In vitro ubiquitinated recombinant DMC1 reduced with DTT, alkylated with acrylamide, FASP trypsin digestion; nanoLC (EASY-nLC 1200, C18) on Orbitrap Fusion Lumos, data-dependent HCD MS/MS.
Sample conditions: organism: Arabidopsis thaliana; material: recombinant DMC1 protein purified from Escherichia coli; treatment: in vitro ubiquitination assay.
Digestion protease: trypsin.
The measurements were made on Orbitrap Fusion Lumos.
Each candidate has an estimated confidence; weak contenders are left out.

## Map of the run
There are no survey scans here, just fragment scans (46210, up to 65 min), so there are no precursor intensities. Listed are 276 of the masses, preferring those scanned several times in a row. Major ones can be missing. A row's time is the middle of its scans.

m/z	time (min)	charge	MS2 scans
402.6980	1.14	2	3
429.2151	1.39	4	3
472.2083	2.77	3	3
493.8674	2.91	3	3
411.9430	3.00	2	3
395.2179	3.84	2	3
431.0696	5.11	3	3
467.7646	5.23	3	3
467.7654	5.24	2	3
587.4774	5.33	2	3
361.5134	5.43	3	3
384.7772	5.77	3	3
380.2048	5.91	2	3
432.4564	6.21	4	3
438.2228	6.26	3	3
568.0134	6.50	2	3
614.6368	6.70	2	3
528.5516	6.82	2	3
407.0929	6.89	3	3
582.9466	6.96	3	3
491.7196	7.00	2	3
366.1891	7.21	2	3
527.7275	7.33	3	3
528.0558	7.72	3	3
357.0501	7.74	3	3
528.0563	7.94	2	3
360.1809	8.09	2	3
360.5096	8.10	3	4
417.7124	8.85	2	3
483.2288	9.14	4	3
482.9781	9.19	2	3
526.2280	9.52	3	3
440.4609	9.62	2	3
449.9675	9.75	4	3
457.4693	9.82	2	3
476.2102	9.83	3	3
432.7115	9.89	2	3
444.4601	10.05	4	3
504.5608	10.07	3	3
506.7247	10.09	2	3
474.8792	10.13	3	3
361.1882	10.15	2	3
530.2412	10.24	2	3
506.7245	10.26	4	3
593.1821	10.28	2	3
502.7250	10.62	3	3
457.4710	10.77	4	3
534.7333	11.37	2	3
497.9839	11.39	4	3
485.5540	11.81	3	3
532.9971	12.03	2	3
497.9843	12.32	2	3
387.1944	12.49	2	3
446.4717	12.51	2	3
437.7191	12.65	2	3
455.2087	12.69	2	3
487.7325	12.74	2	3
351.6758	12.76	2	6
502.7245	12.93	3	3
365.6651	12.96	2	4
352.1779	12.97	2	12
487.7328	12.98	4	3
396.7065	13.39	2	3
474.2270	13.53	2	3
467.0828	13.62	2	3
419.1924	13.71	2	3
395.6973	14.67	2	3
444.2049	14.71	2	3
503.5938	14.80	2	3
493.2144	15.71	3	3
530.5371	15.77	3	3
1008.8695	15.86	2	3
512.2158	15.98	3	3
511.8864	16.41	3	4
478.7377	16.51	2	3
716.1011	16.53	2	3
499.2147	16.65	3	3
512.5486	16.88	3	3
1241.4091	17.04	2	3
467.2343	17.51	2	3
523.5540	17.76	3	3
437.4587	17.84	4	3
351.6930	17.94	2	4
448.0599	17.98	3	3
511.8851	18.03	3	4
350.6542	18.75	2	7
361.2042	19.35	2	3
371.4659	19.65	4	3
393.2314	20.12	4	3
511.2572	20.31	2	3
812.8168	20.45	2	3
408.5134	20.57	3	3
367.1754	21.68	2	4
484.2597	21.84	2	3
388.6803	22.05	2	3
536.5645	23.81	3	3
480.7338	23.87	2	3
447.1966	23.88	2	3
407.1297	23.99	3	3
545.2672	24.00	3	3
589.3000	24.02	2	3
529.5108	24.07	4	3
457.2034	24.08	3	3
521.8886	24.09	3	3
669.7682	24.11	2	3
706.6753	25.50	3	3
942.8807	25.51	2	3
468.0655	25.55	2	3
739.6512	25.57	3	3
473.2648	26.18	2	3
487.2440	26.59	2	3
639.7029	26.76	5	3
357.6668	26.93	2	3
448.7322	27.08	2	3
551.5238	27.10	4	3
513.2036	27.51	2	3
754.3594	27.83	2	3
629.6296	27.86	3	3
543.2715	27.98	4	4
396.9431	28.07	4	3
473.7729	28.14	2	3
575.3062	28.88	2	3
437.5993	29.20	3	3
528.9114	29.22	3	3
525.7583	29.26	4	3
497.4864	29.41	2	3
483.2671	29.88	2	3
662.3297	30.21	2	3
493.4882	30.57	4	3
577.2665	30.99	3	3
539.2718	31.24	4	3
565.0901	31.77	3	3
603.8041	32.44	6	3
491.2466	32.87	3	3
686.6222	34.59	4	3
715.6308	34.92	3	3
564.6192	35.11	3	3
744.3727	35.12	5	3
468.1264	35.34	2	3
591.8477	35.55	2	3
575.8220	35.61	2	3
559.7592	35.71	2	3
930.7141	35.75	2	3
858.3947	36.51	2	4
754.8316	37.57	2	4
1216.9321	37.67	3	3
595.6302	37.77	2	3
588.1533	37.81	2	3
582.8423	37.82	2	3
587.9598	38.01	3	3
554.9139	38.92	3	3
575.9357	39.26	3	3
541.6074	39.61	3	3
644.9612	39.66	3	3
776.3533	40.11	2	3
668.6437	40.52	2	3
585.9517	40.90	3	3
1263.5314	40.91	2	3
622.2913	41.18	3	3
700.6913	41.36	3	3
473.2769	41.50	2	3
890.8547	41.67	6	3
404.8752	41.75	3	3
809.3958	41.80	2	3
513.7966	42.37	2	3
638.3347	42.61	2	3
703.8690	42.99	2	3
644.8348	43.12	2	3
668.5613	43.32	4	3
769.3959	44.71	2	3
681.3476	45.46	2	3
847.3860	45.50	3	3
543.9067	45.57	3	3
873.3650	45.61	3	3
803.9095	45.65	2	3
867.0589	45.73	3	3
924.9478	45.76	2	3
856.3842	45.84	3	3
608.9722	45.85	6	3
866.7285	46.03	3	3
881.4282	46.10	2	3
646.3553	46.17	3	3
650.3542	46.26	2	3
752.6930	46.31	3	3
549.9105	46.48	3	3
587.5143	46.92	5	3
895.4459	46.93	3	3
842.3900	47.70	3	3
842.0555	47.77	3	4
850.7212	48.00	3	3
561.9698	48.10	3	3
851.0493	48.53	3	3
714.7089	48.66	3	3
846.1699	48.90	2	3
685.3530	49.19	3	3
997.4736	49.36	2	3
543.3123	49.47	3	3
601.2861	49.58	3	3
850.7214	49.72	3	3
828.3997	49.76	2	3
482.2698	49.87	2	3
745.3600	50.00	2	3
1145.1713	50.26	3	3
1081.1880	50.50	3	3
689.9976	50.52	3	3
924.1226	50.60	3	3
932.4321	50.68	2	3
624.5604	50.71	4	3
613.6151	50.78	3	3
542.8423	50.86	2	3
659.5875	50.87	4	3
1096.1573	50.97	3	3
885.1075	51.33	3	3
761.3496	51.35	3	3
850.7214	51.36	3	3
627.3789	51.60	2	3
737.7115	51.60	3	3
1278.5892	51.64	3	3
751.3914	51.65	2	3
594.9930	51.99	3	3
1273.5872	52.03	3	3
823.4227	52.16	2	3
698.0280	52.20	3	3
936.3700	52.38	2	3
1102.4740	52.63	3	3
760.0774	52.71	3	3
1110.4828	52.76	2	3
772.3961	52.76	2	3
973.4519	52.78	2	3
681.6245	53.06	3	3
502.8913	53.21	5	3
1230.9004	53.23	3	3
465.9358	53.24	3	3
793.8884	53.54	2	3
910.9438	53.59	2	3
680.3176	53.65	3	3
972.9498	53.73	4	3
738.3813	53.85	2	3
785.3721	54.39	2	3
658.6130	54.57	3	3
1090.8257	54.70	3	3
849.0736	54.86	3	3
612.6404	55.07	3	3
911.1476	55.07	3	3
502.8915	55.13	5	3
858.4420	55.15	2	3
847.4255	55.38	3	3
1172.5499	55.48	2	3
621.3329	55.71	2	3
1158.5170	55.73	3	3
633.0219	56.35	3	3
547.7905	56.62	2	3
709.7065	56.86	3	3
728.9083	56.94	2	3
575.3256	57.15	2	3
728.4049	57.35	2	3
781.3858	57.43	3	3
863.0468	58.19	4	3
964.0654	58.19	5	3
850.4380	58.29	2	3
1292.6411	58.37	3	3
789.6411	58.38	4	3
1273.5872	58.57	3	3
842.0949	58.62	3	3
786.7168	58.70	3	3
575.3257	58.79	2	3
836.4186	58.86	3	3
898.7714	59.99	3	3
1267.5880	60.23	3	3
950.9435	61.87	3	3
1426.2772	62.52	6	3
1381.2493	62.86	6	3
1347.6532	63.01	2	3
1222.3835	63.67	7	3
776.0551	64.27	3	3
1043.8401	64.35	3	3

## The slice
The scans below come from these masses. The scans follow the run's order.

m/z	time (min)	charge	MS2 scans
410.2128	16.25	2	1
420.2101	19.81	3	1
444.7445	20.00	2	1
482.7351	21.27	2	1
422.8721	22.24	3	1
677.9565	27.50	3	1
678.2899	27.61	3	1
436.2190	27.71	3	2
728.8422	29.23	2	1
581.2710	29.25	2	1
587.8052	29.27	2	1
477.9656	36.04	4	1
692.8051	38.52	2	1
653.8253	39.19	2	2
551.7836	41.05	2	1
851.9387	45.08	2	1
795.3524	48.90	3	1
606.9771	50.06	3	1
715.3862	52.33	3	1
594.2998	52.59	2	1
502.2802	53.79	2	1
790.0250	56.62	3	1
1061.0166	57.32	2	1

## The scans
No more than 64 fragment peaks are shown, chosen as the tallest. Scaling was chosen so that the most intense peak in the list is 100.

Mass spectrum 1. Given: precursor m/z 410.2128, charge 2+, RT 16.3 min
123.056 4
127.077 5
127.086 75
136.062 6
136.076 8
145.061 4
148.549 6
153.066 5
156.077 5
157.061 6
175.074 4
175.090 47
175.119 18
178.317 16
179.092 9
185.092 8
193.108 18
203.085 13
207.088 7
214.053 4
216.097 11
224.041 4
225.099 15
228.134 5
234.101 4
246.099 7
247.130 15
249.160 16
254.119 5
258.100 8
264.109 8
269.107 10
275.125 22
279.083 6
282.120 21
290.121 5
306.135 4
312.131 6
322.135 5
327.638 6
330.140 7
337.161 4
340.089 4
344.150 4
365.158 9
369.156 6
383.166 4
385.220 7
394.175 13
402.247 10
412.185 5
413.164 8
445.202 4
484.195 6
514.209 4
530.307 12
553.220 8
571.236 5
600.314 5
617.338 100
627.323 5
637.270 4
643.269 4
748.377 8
Candidates: {"AMSQNLR": "99%"}
Peak annotations: [(175.090, "a2"), (175.119, "y1"), (203.085, "b2"), (290.121, "b3"), (312.131, "internal-SQN-H2O"), (330.140, "internal-SQN"), (385.220, "y3-NH3"), (402.247, "y3"), (514.209, "b5-H2O"), (530.307, "y4"), (600.314, "y5-NH3"), (617.338, "y5"), (748.377, "y6")]

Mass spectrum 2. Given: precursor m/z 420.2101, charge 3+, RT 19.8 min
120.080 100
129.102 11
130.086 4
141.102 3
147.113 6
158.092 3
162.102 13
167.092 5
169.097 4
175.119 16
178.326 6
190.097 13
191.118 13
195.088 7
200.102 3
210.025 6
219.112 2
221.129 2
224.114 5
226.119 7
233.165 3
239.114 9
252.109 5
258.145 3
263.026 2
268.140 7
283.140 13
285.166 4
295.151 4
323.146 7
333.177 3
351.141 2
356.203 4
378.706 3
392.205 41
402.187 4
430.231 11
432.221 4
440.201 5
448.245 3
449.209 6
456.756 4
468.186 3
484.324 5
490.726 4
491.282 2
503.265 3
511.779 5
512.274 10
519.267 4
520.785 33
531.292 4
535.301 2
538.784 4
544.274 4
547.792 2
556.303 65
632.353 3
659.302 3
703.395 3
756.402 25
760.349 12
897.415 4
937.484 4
Candidates: {"IFTHTDNPGEK": "90%"}
Peak annotations: [(120.080, "Imm-F"), (129.102, "y1-H2O"), (130.086, "y1-NH3"), (147.113, "y1"), (167.092, "y3^2+"), (233.165, "a2"), (258.145, "y2-H2O"), (333.177, "y3"), (430.231, "y4"), (440.201, "y8-H2O^2+"), (449.209, "y8^2+"), (468.186, "internal-HTDN"), (490.726, "y9-H2O^2+"), (544.274, "y5"), (659.302, "y6"), (760.349, "y7"), (897.415, "y8")]

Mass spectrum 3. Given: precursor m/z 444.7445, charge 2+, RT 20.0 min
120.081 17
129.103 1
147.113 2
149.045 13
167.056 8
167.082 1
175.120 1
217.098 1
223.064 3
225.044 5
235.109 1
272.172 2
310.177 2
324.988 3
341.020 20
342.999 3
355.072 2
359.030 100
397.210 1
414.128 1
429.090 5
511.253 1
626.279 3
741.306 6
Candidates: {"NNIEAVTK": "60%"}
Peak annotations: [(129.103, "y1-H2O"), (147.113, "y1")]
Further peaks fit a co-eluting peptide: FDDNSYK/2 at m/z 444.69, with y2 310.177, y3 397.210, y4 511.253, y5 626.279, y6 741.306

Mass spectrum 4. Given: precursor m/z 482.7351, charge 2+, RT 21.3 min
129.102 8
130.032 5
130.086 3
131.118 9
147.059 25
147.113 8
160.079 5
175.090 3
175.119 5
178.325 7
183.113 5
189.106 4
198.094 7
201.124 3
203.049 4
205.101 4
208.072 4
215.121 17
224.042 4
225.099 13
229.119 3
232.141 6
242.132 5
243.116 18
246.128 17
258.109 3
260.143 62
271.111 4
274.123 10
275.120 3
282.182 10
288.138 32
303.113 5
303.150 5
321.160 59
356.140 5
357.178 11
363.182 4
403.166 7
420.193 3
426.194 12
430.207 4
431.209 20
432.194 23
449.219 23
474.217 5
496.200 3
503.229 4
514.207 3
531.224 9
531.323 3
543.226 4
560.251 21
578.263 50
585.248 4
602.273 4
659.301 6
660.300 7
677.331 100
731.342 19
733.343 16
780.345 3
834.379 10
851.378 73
Candidates: {"LC[+71.0371]VEQC[+71.0371]K": "99%"}
Peak annotations: [(129.102, "y1-H2O"), (130.086, "y1-NH3"), (147.113, "y1"), (201.124, "internal-VE-CO"), (229.119, "internal-VE"), (246.128, "internal-C[+71.0371]V-CO"), (258.109, "internal-EQ"), (260.143, "a2"), (274.123, "internal-C[+71.0371]V"), (275.120, "internal-QC[+71.0371]-CO"), (288.138, "b2"), (303.113, "internal-QC[+71.0371]"), (303.150, "y2-H2O"), (321.160, "y2"), (357.178, "internal-VEQ"), (403.166, "internal-C[+71.0371]VE"), (426.194, "y6^2+"), (431.209, "y3-H2O"), (432.194, "y3-NH3"), (449.219, "y3"), (474.217, "p-NH3^2+"), (531.224, "internal-C[+71.0371]VEQ"), (560.251, "y4-H2O"), (578.263, "y4"), (660.300, "y5-NH3"), (677.331, "y5"), (851.378, "y6")]

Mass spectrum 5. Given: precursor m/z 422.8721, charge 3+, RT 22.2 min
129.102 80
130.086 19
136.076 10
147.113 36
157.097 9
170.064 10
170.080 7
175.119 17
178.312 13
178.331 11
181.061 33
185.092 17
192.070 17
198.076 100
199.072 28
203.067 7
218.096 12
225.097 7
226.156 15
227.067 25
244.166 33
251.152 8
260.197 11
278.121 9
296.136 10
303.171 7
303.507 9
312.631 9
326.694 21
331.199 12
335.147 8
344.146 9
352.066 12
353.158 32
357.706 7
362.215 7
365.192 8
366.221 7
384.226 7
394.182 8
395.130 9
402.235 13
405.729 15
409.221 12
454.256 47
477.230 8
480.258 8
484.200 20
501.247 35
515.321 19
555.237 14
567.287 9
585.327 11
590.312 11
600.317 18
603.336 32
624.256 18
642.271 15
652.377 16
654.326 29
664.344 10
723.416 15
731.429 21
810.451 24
Candidates: {"EDDPSAHLASPK": "99%"}
Peak annotations: [(129.102, "y1-H2O"), (130.086, "y1-NH3"), (147.113, "y1"), (157.097, "y3-H2O^2+"), (226.156, "y2-H2O"), (227.067, "b2-H2O"), (244.166, "y2"), (296.136, "internal-SAH"), (303.171, "y9^3+"), (326.694, "y6^2+"), (331.199, "y3"), (362.215, "y7^2+"), (384.226, "y4-H2O"), (402.235, "y4"), (405.729, "y8^2+"), (409.221, "internal-SAHL"), (454.256, "y9^2+"), (515.321, "y5"), (652.377, "y6"), (723.416, "y7"), (810.451, "y8")]

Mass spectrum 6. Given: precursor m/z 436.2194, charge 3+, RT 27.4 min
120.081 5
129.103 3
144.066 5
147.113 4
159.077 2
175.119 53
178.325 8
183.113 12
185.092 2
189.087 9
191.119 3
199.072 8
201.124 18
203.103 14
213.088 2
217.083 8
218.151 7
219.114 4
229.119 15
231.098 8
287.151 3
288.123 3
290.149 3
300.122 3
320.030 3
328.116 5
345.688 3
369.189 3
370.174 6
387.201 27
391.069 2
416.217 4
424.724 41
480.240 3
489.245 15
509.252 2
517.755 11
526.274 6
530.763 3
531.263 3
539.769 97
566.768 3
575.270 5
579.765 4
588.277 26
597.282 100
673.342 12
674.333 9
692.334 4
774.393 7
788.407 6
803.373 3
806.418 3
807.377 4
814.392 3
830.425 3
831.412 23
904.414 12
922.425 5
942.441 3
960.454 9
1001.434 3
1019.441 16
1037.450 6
Candidates: {"IDTEGTFRPDR": "99%"}
Peak annotations: [(120.081, "Imm-F"), (159.077, "internal-GT"), (175.119, "y1"), (185.092, "internal-PD-CO"), (189.087, "internal-DT-CO"), (199.072, "internal-DT-H2O"), (201.124, "a2"), (203.103, "internal-TE-CO"), (213.088, "internal-PD"), (217.083, "internal-DT"), (229.119, "b2"), (231.098, "internal-TE"), (290.149, "y2"), (345.688, "y5^2+"), (369.189, "y3-H2O"), (370.174, "y3-NH3"), (387.201, "y3"), (424.724, "y7^2+"), (480.240, "y8-H2O^2+"), (489.245, "y8^2+"), (509.252, "b9^2+"), (526.274, "y4-NH3"), (530.763, "y9-H2O^2+"), (531.263, "y9-H2O^2+ isotope"), (539.769, "y9^2+"), (566.768, "b10^2+"), (588.277, "y10-H2O^2+"), (597.282, "y10^2+"), (673.342, "y5-NH3"), (774.393, "y6-NH3"), (830.425, "y7-H2O"), (831.412, "y7-NH3"), (960.454, "y8-NH3")]

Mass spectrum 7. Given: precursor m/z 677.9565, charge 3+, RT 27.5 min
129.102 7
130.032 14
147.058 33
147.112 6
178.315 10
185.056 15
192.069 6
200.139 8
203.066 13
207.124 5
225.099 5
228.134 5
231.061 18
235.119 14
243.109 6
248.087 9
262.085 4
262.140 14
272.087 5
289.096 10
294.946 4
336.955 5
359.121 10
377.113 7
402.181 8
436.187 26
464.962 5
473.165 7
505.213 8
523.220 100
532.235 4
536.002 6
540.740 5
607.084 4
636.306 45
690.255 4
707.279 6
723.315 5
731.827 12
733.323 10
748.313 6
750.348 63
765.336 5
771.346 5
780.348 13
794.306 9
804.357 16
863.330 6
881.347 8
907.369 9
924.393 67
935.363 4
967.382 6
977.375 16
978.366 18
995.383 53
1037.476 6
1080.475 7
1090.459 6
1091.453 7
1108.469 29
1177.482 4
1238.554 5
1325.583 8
Candidates: {"DDQNPHSSNIC[+71.0371]NISC[+71.0371]DK": "99%"}
Peak annotations: [(129.102, "y1-H2O"), (147.112, "y1"), (200.139, "internal-NI-CO"), (203.066, "a2"), (207.124, "internal-PH-CO"), (225.099, "internal-HS"), (228.134, "internal-NI"), (231.061, "b2"), (235.119, "internal-PH"), (243.109, "internal-QN"), (262.085, "internal-SC[+71.0371]"), (262.140, "y2"), (289.096, "internal-C[+71.0371]N"), (359.121, "b3"), (377.113, "internal-SC[+71.0371]D"), (402.181, "internal-NIC[+71.0371]"), (436.187, "y3"), (473.165, "b4"), (505.213, "y4-H2O"), (523.220, "y4"), (636.306, "y5"), (690.255, "b6-NH3"), (707.279, "b6"), (723.315, "y12-NH3^2+"), (731.827, "y12^2+"), (733.323, "y6-NH3"), (750.348, "y6"), (771.346, "y13-H2O^2+"), (780.348, "y13^2+"), (794.306, "b7"), (863.330, "b8-H2O"), (881.347, "b8"), (907.369, "y7-NH3"), (924.393, "y7"), (977.375, "b9-H2O"), (978.366, "b9-NH3"), (995.383, "b9"), (1037.476, "y8"), (1080.475, "a10"), (1090.459, "b10-H2O"), (1091.453, "b10-NH3"), (1108.469, "b10"), (1238.554, "y10"), (1325.583, "y11")]

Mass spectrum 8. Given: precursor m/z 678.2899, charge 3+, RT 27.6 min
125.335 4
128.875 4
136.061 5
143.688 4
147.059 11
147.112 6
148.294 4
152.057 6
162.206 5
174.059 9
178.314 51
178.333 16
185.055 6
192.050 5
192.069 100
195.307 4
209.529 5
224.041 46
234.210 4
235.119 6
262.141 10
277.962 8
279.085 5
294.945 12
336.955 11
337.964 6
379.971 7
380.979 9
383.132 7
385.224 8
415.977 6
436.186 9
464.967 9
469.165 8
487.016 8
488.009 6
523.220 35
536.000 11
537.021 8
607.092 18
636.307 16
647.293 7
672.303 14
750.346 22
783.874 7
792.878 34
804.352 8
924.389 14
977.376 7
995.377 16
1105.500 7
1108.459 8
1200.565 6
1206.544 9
Candidates: {"DDQNPHSSNIC[+71.0371]NISC[+71.0371]DK at M+1": "99%"}
Peak annotations: [(147.112, "y1"), (262.141, "y2"), (436.186, "y3"), (523.220, "y4"), (636.307, "y5"), (750.346, "y6"), (924.389, "y7"), (977.376, "b9-H2O"), (995.377, "b9"), (1108.459, "b10")]

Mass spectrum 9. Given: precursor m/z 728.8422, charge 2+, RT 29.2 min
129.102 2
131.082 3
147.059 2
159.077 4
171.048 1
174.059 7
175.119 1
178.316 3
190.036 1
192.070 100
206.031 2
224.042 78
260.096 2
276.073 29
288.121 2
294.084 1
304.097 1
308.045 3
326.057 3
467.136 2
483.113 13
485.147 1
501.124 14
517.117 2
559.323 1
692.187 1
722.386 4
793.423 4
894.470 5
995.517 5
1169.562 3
Candidates: {"SAEC[+71.0371]TTAYNNALK": "90%"}
Peak annotations: [(129.102, "y1-H2O"), (131.082, "a2"), (159.077, "b2"), (288.121, "b3"), (559.323, "y5"), (722.386, "y6"), (793.423, "y7"), (894.470, "y8"), (995.517, "y9"), (1169.562, "y10")]

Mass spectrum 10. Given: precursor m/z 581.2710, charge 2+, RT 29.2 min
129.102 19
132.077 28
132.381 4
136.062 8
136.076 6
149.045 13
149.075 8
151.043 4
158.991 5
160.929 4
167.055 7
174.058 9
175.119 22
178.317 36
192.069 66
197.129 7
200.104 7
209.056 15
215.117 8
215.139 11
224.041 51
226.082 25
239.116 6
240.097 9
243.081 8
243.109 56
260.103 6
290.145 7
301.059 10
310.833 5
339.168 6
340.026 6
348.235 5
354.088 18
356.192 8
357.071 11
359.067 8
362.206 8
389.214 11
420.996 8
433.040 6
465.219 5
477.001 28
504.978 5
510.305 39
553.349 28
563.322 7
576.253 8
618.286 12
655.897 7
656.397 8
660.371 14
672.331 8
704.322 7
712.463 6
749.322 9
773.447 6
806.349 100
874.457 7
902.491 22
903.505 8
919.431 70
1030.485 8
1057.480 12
Candidates: {"NQLGMNDVDR": "99%"}
Peak annotations: [(175.119, "y1"), (215.117, "a2"), (226.082, "b2-NH3"), (243.109, "b2"), (290.145, "y2"), (339.168, "b3-NH3"), (356.192, "b3"), (389.214, "y3"), (618.286, "y5"), (749.322, "y6"), (806.349, "y7"), (919.431, "y8")]

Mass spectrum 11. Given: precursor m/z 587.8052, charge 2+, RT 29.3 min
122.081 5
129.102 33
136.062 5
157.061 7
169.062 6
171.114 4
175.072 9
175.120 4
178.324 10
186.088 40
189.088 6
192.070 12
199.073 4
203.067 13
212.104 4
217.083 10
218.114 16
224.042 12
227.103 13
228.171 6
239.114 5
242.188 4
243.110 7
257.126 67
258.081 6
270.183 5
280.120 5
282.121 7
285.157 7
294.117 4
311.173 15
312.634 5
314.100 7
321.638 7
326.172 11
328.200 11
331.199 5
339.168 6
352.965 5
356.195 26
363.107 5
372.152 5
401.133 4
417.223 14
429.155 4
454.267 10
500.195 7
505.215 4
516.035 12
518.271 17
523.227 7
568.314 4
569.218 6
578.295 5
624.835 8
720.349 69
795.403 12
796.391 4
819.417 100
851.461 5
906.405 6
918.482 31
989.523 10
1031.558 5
Candidates: {"ANAVVMATGGAGR": "99%"}
Peak annotations: [(169.062, "b2-NH3"), (171.114, "internal-AV"), (175.120, "y1"), (186.088, "b2"), (239.114, "b3-H2O"), (243.110, "internal-GGAG"), (257.126, "b3"), (270.183, "internal-AVV"), (285.157, "internal-NAV"), (328.200, "a4"), (339.168, "b4-NH3"), (356.195, "b4"), (417.223, "y5"), (518.271, "y6"), (720.349, "y8"), (819.417, "y9"), (918.482, "y10"), (989.523, "y11")]

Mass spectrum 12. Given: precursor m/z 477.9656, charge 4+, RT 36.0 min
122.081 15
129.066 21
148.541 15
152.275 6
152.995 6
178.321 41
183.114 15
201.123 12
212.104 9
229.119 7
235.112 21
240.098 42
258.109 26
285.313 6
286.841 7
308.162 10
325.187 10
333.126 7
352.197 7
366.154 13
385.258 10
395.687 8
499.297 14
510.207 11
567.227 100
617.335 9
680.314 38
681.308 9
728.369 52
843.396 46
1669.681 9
Candidates: no peptide assigned

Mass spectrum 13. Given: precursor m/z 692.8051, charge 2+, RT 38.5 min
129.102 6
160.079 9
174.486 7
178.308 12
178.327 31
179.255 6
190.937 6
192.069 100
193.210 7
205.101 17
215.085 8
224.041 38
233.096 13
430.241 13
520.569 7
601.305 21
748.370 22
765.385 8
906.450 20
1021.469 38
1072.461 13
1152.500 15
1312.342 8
Candidates: {"MTMDGTFGNPASR": "99%"}
Peak annotations: [(205.101, "a2"), (215.085, "b2-H2O"), (233.096, "b2"), (430.241, "y4"), (601.305, "y6"), (748.370, "y7"), (906.450, "y9"), (1021.469, "y10"), (1152.500, "y11")]

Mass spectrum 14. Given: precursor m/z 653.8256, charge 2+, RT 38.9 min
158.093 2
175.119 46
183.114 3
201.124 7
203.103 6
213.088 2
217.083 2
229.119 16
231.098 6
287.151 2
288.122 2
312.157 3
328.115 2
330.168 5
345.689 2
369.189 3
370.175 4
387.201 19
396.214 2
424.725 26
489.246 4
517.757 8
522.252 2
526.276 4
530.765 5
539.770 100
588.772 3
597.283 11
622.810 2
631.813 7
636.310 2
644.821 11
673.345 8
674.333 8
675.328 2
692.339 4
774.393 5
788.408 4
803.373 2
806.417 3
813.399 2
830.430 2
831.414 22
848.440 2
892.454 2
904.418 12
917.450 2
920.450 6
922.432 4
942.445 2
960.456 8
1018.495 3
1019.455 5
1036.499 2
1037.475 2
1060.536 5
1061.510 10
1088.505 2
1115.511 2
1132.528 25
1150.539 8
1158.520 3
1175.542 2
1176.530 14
The same neutral mass as scan 6, in a different charge state, but 12 min later. The peaks in common include that scan's b2, y1, y3, y5^2+, y7^2+, y8^2+, y9^2+ and y10^2+.
Candidates: {"IDTEGTFRPDR": "99%"}
Peak annotations: [(158.093, "y1-NH3"), (175.119, "y1"), (201.124, "a2"), (203.103, "internal-TE-CO"), (213.088, "internal-PD"), (217.083, "internal-DT"), (229.119, "b2"), (231.098, "internal-TE"), (288.122, "internal-TEG"), (312.157, "b3-H2O"), (330.168, "b3"), (345.689, "y5^2+"), (369.189, "y3-H2O"), (370.175, "y3-NH3"), (387.201, "y3"), (396.214, "y6^2+"), (424.725, "y7^2+"), (489.246, "y8^2+"), (526.276, "y4-NH3"), (530.765, "y9-H2O^2+"), (539.770, "y9^2+"), (588.772, "y10-NH3^2+"), (597.283, "y10^2+"), (644.821, "p-H2O^2+"), (673.345, "y5-NH3"), (774.393, "y6-NH3"), (830.430, "y7-H2O"), (831.414, "y7-NH3"), (848.440, "y7"), (892.454, "a8"), (920.450, "b8"), (960.456, "y8-NH3"), (1061.510, "y9-NH3"), (1115.511, "b10-NH3"), (1132.528, "b10"), (1175.542, "y10-H2O"), (1176.530, "y10-NH3")]

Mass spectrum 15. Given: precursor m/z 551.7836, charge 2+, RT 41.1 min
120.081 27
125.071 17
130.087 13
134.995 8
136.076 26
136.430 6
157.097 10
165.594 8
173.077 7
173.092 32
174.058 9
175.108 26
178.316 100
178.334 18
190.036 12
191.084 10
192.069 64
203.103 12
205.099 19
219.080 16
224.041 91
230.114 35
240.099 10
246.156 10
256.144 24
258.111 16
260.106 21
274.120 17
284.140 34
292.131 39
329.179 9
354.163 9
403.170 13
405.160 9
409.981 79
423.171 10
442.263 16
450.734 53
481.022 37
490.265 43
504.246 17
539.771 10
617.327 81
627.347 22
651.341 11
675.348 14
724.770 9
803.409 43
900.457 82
Candidates: {"TTPWLEEAR": "98%"}
Peak annotations: [(175.108, "a2"), (203.103, "b2"), (246.156, "y2"), (450.734, "y7^2+"), (504.246, "y4"), (617.327, "y5"), (803.409, "y6"), (900.457, "y7")]

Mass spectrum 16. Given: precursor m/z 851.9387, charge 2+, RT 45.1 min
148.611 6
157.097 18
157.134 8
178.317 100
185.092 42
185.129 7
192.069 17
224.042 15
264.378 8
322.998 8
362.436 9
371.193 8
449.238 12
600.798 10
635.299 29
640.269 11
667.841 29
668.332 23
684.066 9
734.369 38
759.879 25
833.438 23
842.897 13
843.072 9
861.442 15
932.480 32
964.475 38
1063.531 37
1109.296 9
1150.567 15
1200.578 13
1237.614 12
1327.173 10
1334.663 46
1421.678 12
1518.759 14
Candidates: {"IAPSPSSVMVVGESGTGK": "99%"}
Peak annotations: [(157.097, "internal-VG"), (157.134, "a2"), (185.092, "internal-PS"), (185.129, "b2"), (371.193, "internal-PSSV"), (449.238, "y5"), (635.299, "y7"), (667.841, "y14^2+"), (734.369, "y8"), (759.879, "y16^2+"), (833.438, "y9"), (964.475, "y10"), (1063.531, "y11"), (1150.567, "y12"), (1237.614, "y13"), (1334.663, "y14"), (1421.678, "y15"), (1518.759, "y16")]

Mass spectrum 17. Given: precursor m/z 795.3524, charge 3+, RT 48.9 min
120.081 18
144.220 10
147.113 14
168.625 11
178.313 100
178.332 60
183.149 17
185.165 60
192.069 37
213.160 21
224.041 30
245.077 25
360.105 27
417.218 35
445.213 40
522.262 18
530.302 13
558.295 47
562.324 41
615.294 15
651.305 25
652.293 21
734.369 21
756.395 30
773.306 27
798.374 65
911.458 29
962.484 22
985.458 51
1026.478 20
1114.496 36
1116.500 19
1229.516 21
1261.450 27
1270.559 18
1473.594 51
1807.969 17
Candidates: {"LVEREENDEDEDLFEM[+15.9949]IDK": "99%"}
Peak annotations: [(120.081, "Imm-F"), (147.113, "y1"), (185.165, "a2"), (213.160, "b2"), (245.077, "internal-DE"), (360.105, "internal-DED"), (522.262, "y4"), (651.305, "y5"), (734.369, "y6-CH4SO"), (756.395, "b6"), (798.374, "y6"), (911.458, "y7"), (962.484, "y8-CH4SO"), (985.458, "b8"), (1026.478, "y8"), (1114.496, "b9"), (1229.516, "b10"), (1270.559, "y10"), (1473.594, "b12")]

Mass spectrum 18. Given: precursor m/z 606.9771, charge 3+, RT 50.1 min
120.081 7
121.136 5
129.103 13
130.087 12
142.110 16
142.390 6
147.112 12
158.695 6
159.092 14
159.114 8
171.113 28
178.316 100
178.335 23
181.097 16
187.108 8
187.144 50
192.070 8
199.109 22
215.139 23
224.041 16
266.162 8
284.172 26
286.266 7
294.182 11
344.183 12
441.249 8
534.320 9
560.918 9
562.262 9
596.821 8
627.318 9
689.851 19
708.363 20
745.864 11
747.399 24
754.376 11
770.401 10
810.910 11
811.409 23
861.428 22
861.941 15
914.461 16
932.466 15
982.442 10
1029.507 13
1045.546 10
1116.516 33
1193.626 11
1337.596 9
Candidates: {"PTLEWFLSHC[+71.0371]HIHK": "99%"}
Peak annotations: [(120.081, "Imm-F"), (129.103, "y1-H2O"), (130.087, "y1-NH3"), (147.112, "y1"), (159.092, "Imm-W"), (171.113, "a2"), (181.097, "b2-H2O"), (199.109, "b2"), (266.162, "y2-H2O"), (284.172, "y2"), (294.182, "b3-H2O"), (344.183, "internal-TLE"), (534.320, "y4"), (562.262, "internal-HC[+71.0371]HI"), (596.821, "y9^2+"), (627.318, "b5"), (689.851, "y10^2+"), (708.363, "y5"), (745.864, "y11-NH3^2+"), (754.376, "y11^2+"), (810.910, "y12^2+"), (861.428, "y13^2+"), (914.461, "y7-H2O"), (932.466, "y7"), (1045.546, "y8")]

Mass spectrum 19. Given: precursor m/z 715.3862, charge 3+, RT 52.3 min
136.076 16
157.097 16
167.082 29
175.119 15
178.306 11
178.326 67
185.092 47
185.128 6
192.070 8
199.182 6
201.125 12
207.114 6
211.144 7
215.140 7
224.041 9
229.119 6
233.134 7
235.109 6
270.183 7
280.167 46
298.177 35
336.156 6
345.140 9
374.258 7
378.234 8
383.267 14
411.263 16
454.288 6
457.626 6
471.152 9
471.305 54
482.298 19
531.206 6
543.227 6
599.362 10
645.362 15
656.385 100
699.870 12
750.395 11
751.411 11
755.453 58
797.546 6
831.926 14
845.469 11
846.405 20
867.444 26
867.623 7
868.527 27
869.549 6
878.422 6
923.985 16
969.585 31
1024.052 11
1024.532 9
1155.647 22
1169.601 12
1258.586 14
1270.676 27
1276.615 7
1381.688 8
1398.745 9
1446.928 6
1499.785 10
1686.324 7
Candidates: {"PSIIAYTQDGETLVGQPAKR": "99%"}
Peak annotations: [(136.076, "Imm-Y"), (157.097, "a2"), (167.082, "b2-H2O"), (175.119, "y1"), (185.092, "b2"), (185.128, "internal-IA"), (201.125, "internal-SI"), (207.114, "internal-AY-CO"), (215.140, "internal-TL"), (235.109, "internal-AY"), (270.183, "a3"), (280.167, "b3-H2O"), (298.177, "b3"), (336.156, "internal-AYT"), (345.140, "internal-TQD"), (378.234, "y7^2+"), (383.267, "a4"), (411.263, "b4"), (471.305, "y4"), (482.298, "b5"), (599.362, "y5"), (645.362, "b6"), (656.385, "y6"), (699.870, "y13^2+"), (750.395, "y14^2+"), (755.453, "y7"), (831.926, "y15^2+"), (867.444, "y16^2+"), (923.985, "y17^2+"), (969.585, "y9"), (1024.052, "y19^2+"), (1155.647, "y11"), (1258.586, "b12-H2O"), (1270.676, "y12"), (1276.615, "b12"), (1398.745, "y13"), (1499.785, "y14")]

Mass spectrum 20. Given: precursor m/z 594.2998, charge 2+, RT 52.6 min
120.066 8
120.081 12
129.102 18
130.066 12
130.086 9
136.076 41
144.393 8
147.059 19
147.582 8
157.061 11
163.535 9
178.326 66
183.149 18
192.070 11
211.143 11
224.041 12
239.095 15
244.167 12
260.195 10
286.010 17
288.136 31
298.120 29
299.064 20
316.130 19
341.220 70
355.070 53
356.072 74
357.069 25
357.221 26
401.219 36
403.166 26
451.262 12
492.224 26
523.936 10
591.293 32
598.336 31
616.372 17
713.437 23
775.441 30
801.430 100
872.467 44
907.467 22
Candidates: {"EWAPLVMEGR": "90%"}
Peak annotations: [(288.136, "a2"), (298.120, "b2-H2O"), (316.130, "b2"), (401.219, "y7^2+"), (492.224, "y4"), (591.293, "y5"), (801.430, "y7"), (872.467, "y8")]

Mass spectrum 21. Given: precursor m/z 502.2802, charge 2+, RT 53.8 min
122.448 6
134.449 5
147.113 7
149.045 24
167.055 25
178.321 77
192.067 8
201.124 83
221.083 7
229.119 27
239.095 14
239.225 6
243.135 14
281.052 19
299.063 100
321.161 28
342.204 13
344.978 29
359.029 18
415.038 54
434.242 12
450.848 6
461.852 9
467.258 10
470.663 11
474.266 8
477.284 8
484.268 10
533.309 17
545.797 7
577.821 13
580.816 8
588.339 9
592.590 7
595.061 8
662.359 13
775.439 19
Candidates: {"DILEVIC[+71.0371]K": "99%"}
Peak annotations: [(147.113, "y1"), (201.124, "a2"), (229.119, "b2"), (321.161, "y2"), (342.204, "b3"), (434.242, "y3"), (533.309, "y4"), (662.359, "y5"), (775.439, "y6")]

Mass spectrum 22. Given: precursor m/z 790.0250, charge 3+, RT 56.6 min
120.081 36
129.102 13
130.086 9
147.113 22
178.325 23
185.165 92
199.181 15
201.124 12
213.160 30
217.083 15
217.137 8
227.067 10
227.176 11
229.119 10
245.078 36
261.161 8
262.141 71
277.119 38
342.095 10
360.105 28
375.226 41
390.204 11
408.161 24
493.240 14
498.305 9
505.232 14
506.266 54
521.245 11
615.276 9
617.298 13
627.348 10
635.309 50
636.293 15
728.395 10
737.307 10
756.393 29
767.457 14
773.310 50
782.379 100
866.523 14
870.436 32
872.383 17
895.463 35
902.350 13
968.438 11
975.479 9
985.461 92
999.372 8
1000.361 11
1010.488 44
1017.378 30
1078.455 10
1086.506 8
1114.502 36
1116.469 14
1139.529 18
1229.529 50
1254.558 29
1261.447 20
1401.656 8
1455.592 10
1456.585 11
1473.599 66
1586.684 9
Relative to scan 17, this peptide measures about 15.98 Da lighter. Recurring here: that scan's b2, b6, b8, b9, b10, b12 and y1. Moved by the same mass: that scan's y5 to 635.309, y6 to 782.379, y7 to 895.463, y8 to 1010.488, y10 to 1254.558.
Candidates: {"LVEREENDEDEDLFEMIDK": "99%"}
Peak annotations: [(120.081, "Imm-F"), (129.102, "y1-H2O"), (130.086, "y1-NH3"), (147.113, "y1"), (185.165, "a2"), (201.124, "internal-VE-CO"), (213.160, "b2"), (217.083, "internal-DE-CO"), (227.067, "internal-DE-H2O"), (229.119, "internal-VE"), (245.078, "internal-DE"), (261.161, "internal-LF"), (262.141, "y2"), (277.119, "internal-FE"), (342.095, "internal-DED-H2O"), (360.105, "internal-DED"), (375.226, "y3"), (390.204, "internal-LFE"), (408.161, "internal-FEM"), (493.240, "b8^2+"), (498.305, "b4"), (505.232, "internal-EDLF"), (506.266, "y4"), (521.245, "internal-LFEM"), (615.276, "b10^2+"), (617.298, "y5-H2O"), (627.348, "b5"), (635.309, "y5"), (728.395, "a6"), (737.307, "b12^2+"), (756.393, "b6"), (782.379, "y6"), (870.436, "b7"), (895.463, "y7"), (968.438, "b8-NH3"), (985.461, "b8"), (1010.488, "y8"), (1078.455, "y17^2+"), (1086.506, "a9"), (1114.502, "b9"), (1139.529, "y9"), (1229.529, "b10"), (1254.558, "y10"), (1455.592, "b12-H2O"), (1456.585, "b12-NH3"), (1473.599, "b12"), (1586.684, "b13")]

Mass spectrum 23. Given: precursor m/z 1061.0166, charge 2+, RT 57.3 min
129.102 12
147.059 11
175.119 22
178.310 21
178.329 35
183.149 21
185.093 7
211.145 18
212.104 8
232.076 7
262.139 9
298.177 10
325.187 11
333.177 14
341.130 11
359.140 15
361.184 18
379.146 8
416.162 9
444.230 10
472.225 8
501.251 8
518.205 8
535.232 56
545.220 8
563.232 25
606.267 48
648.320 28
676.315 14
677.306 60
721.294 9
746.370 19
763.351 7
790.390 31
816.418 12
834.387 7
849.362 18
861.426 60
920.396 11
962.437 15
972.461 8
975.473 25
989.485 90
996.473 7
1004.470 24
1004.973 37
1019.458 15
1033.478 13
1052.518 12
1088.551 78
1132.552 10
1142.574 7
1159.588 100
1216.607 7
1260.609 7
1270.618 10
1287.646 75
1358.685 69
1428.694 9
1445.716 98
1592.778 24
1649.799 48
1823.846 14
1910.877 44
Candidates: {"LPSC[+71.0371]GFSAQAVQALAAC[+71.0371]GER": "99%"}
Peak annotations: [(175.119, "y1"), (183.149, "a2"), (185.093, "internal-PS"), (211.145, "b2"), (232.076, "internal-C[+71.0371]G"), (298.177, "b3"), (341.130, "internal-PSC[+71.0371]-H2O"), (359.140, "internal-PSC[+71.0371]"), (361.184, "y3"), (379.146, "internal-C[+71.0371]GF"), (416.162, "internal-PSC[+71.0371]G"), (444.230, "a4"), (472.225, "b4"), (518.205, "y4-NH3"), (535.232, "y4"), (563.232, "internal-PSC[+71.0371]GF"), (606.267, "y5"), (648.320, "a6"), (676.315, "b6"), (677.306, "y6"), (763.351, "b7"), (790.390, "y7"), (834.387, "b8"), (861.426, "y8"), (962.437, "b9"), (972.461, "y9-NH3"), (989.485, "y9"), (1004.470, "y19^2+"), (1004.973, "y19^2+ isotope"), (1033.478, "b10"), (1052.518, "p-NH3^2+"), (1088.551, "y10"), (1132.552, "b11"), (1142.574, "y11-NH3"), (1159.588, "y11"), (1260.609, "b12"), (1270.618, "y12-NH3"), (1287.646, "y12"), (1358.685, "y13"), (1428.694, "y14-NH3"), (1445.716, "y14"), (1592.778, "y15"), (1649.799, "y16"), (1823.846, "y17"), (1910.877, "y18")]

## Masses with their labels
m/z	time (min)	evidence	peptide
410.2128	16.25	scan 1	AMSQNLR
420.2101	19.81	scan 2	IFTHTDNPGEK
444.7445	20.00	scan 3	NNIEAVTK (uncertain)
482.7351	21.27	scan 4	LC[+71.0371]VEQC[+71.0371]K
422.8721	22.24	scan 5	EDDPSAHLASPK
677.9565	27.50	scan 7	DDQNPHSSNIC[+71.0371]NISC[+71.0371]DK
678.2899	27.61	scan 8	DDQNPHSSNIC[+71.0371]NISC[+71.0371]DK at M+1
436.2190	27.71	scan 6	IDTEGTFRPDR
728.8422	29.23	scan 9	SAEC[+71.0371]TTAYNNALK
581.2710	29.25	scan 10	NQLGMNDVDR
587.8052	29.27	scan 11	ANAVVMATGGAGR
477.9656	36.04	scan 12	unassigned
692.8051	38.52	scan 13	MTMDGTFGNPASR
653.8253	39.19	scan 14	IDTEGTFRPDR
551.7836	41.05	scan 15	TTPWLEEAR
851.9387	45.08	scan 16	IAPSPSSVMVVGESGTGK
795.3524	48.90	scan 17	LVEREENDEDEDLFEM[+15.9949]IDK
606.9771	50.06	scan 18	PTLEWFLSHC[+71.0371]HIHK
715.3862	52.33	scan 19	PSIIAYTQDGETLVGQPAKR
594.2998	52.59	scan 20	EWAPLVMEGR
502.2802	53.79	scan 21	DILEVIC[+71.0371]K
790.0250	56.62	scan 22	LVEREENDEDEDLFEMIDK
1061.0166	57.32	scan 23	LPSC[+71.0371]GFSAQAVQALAAC[+71.0371]GER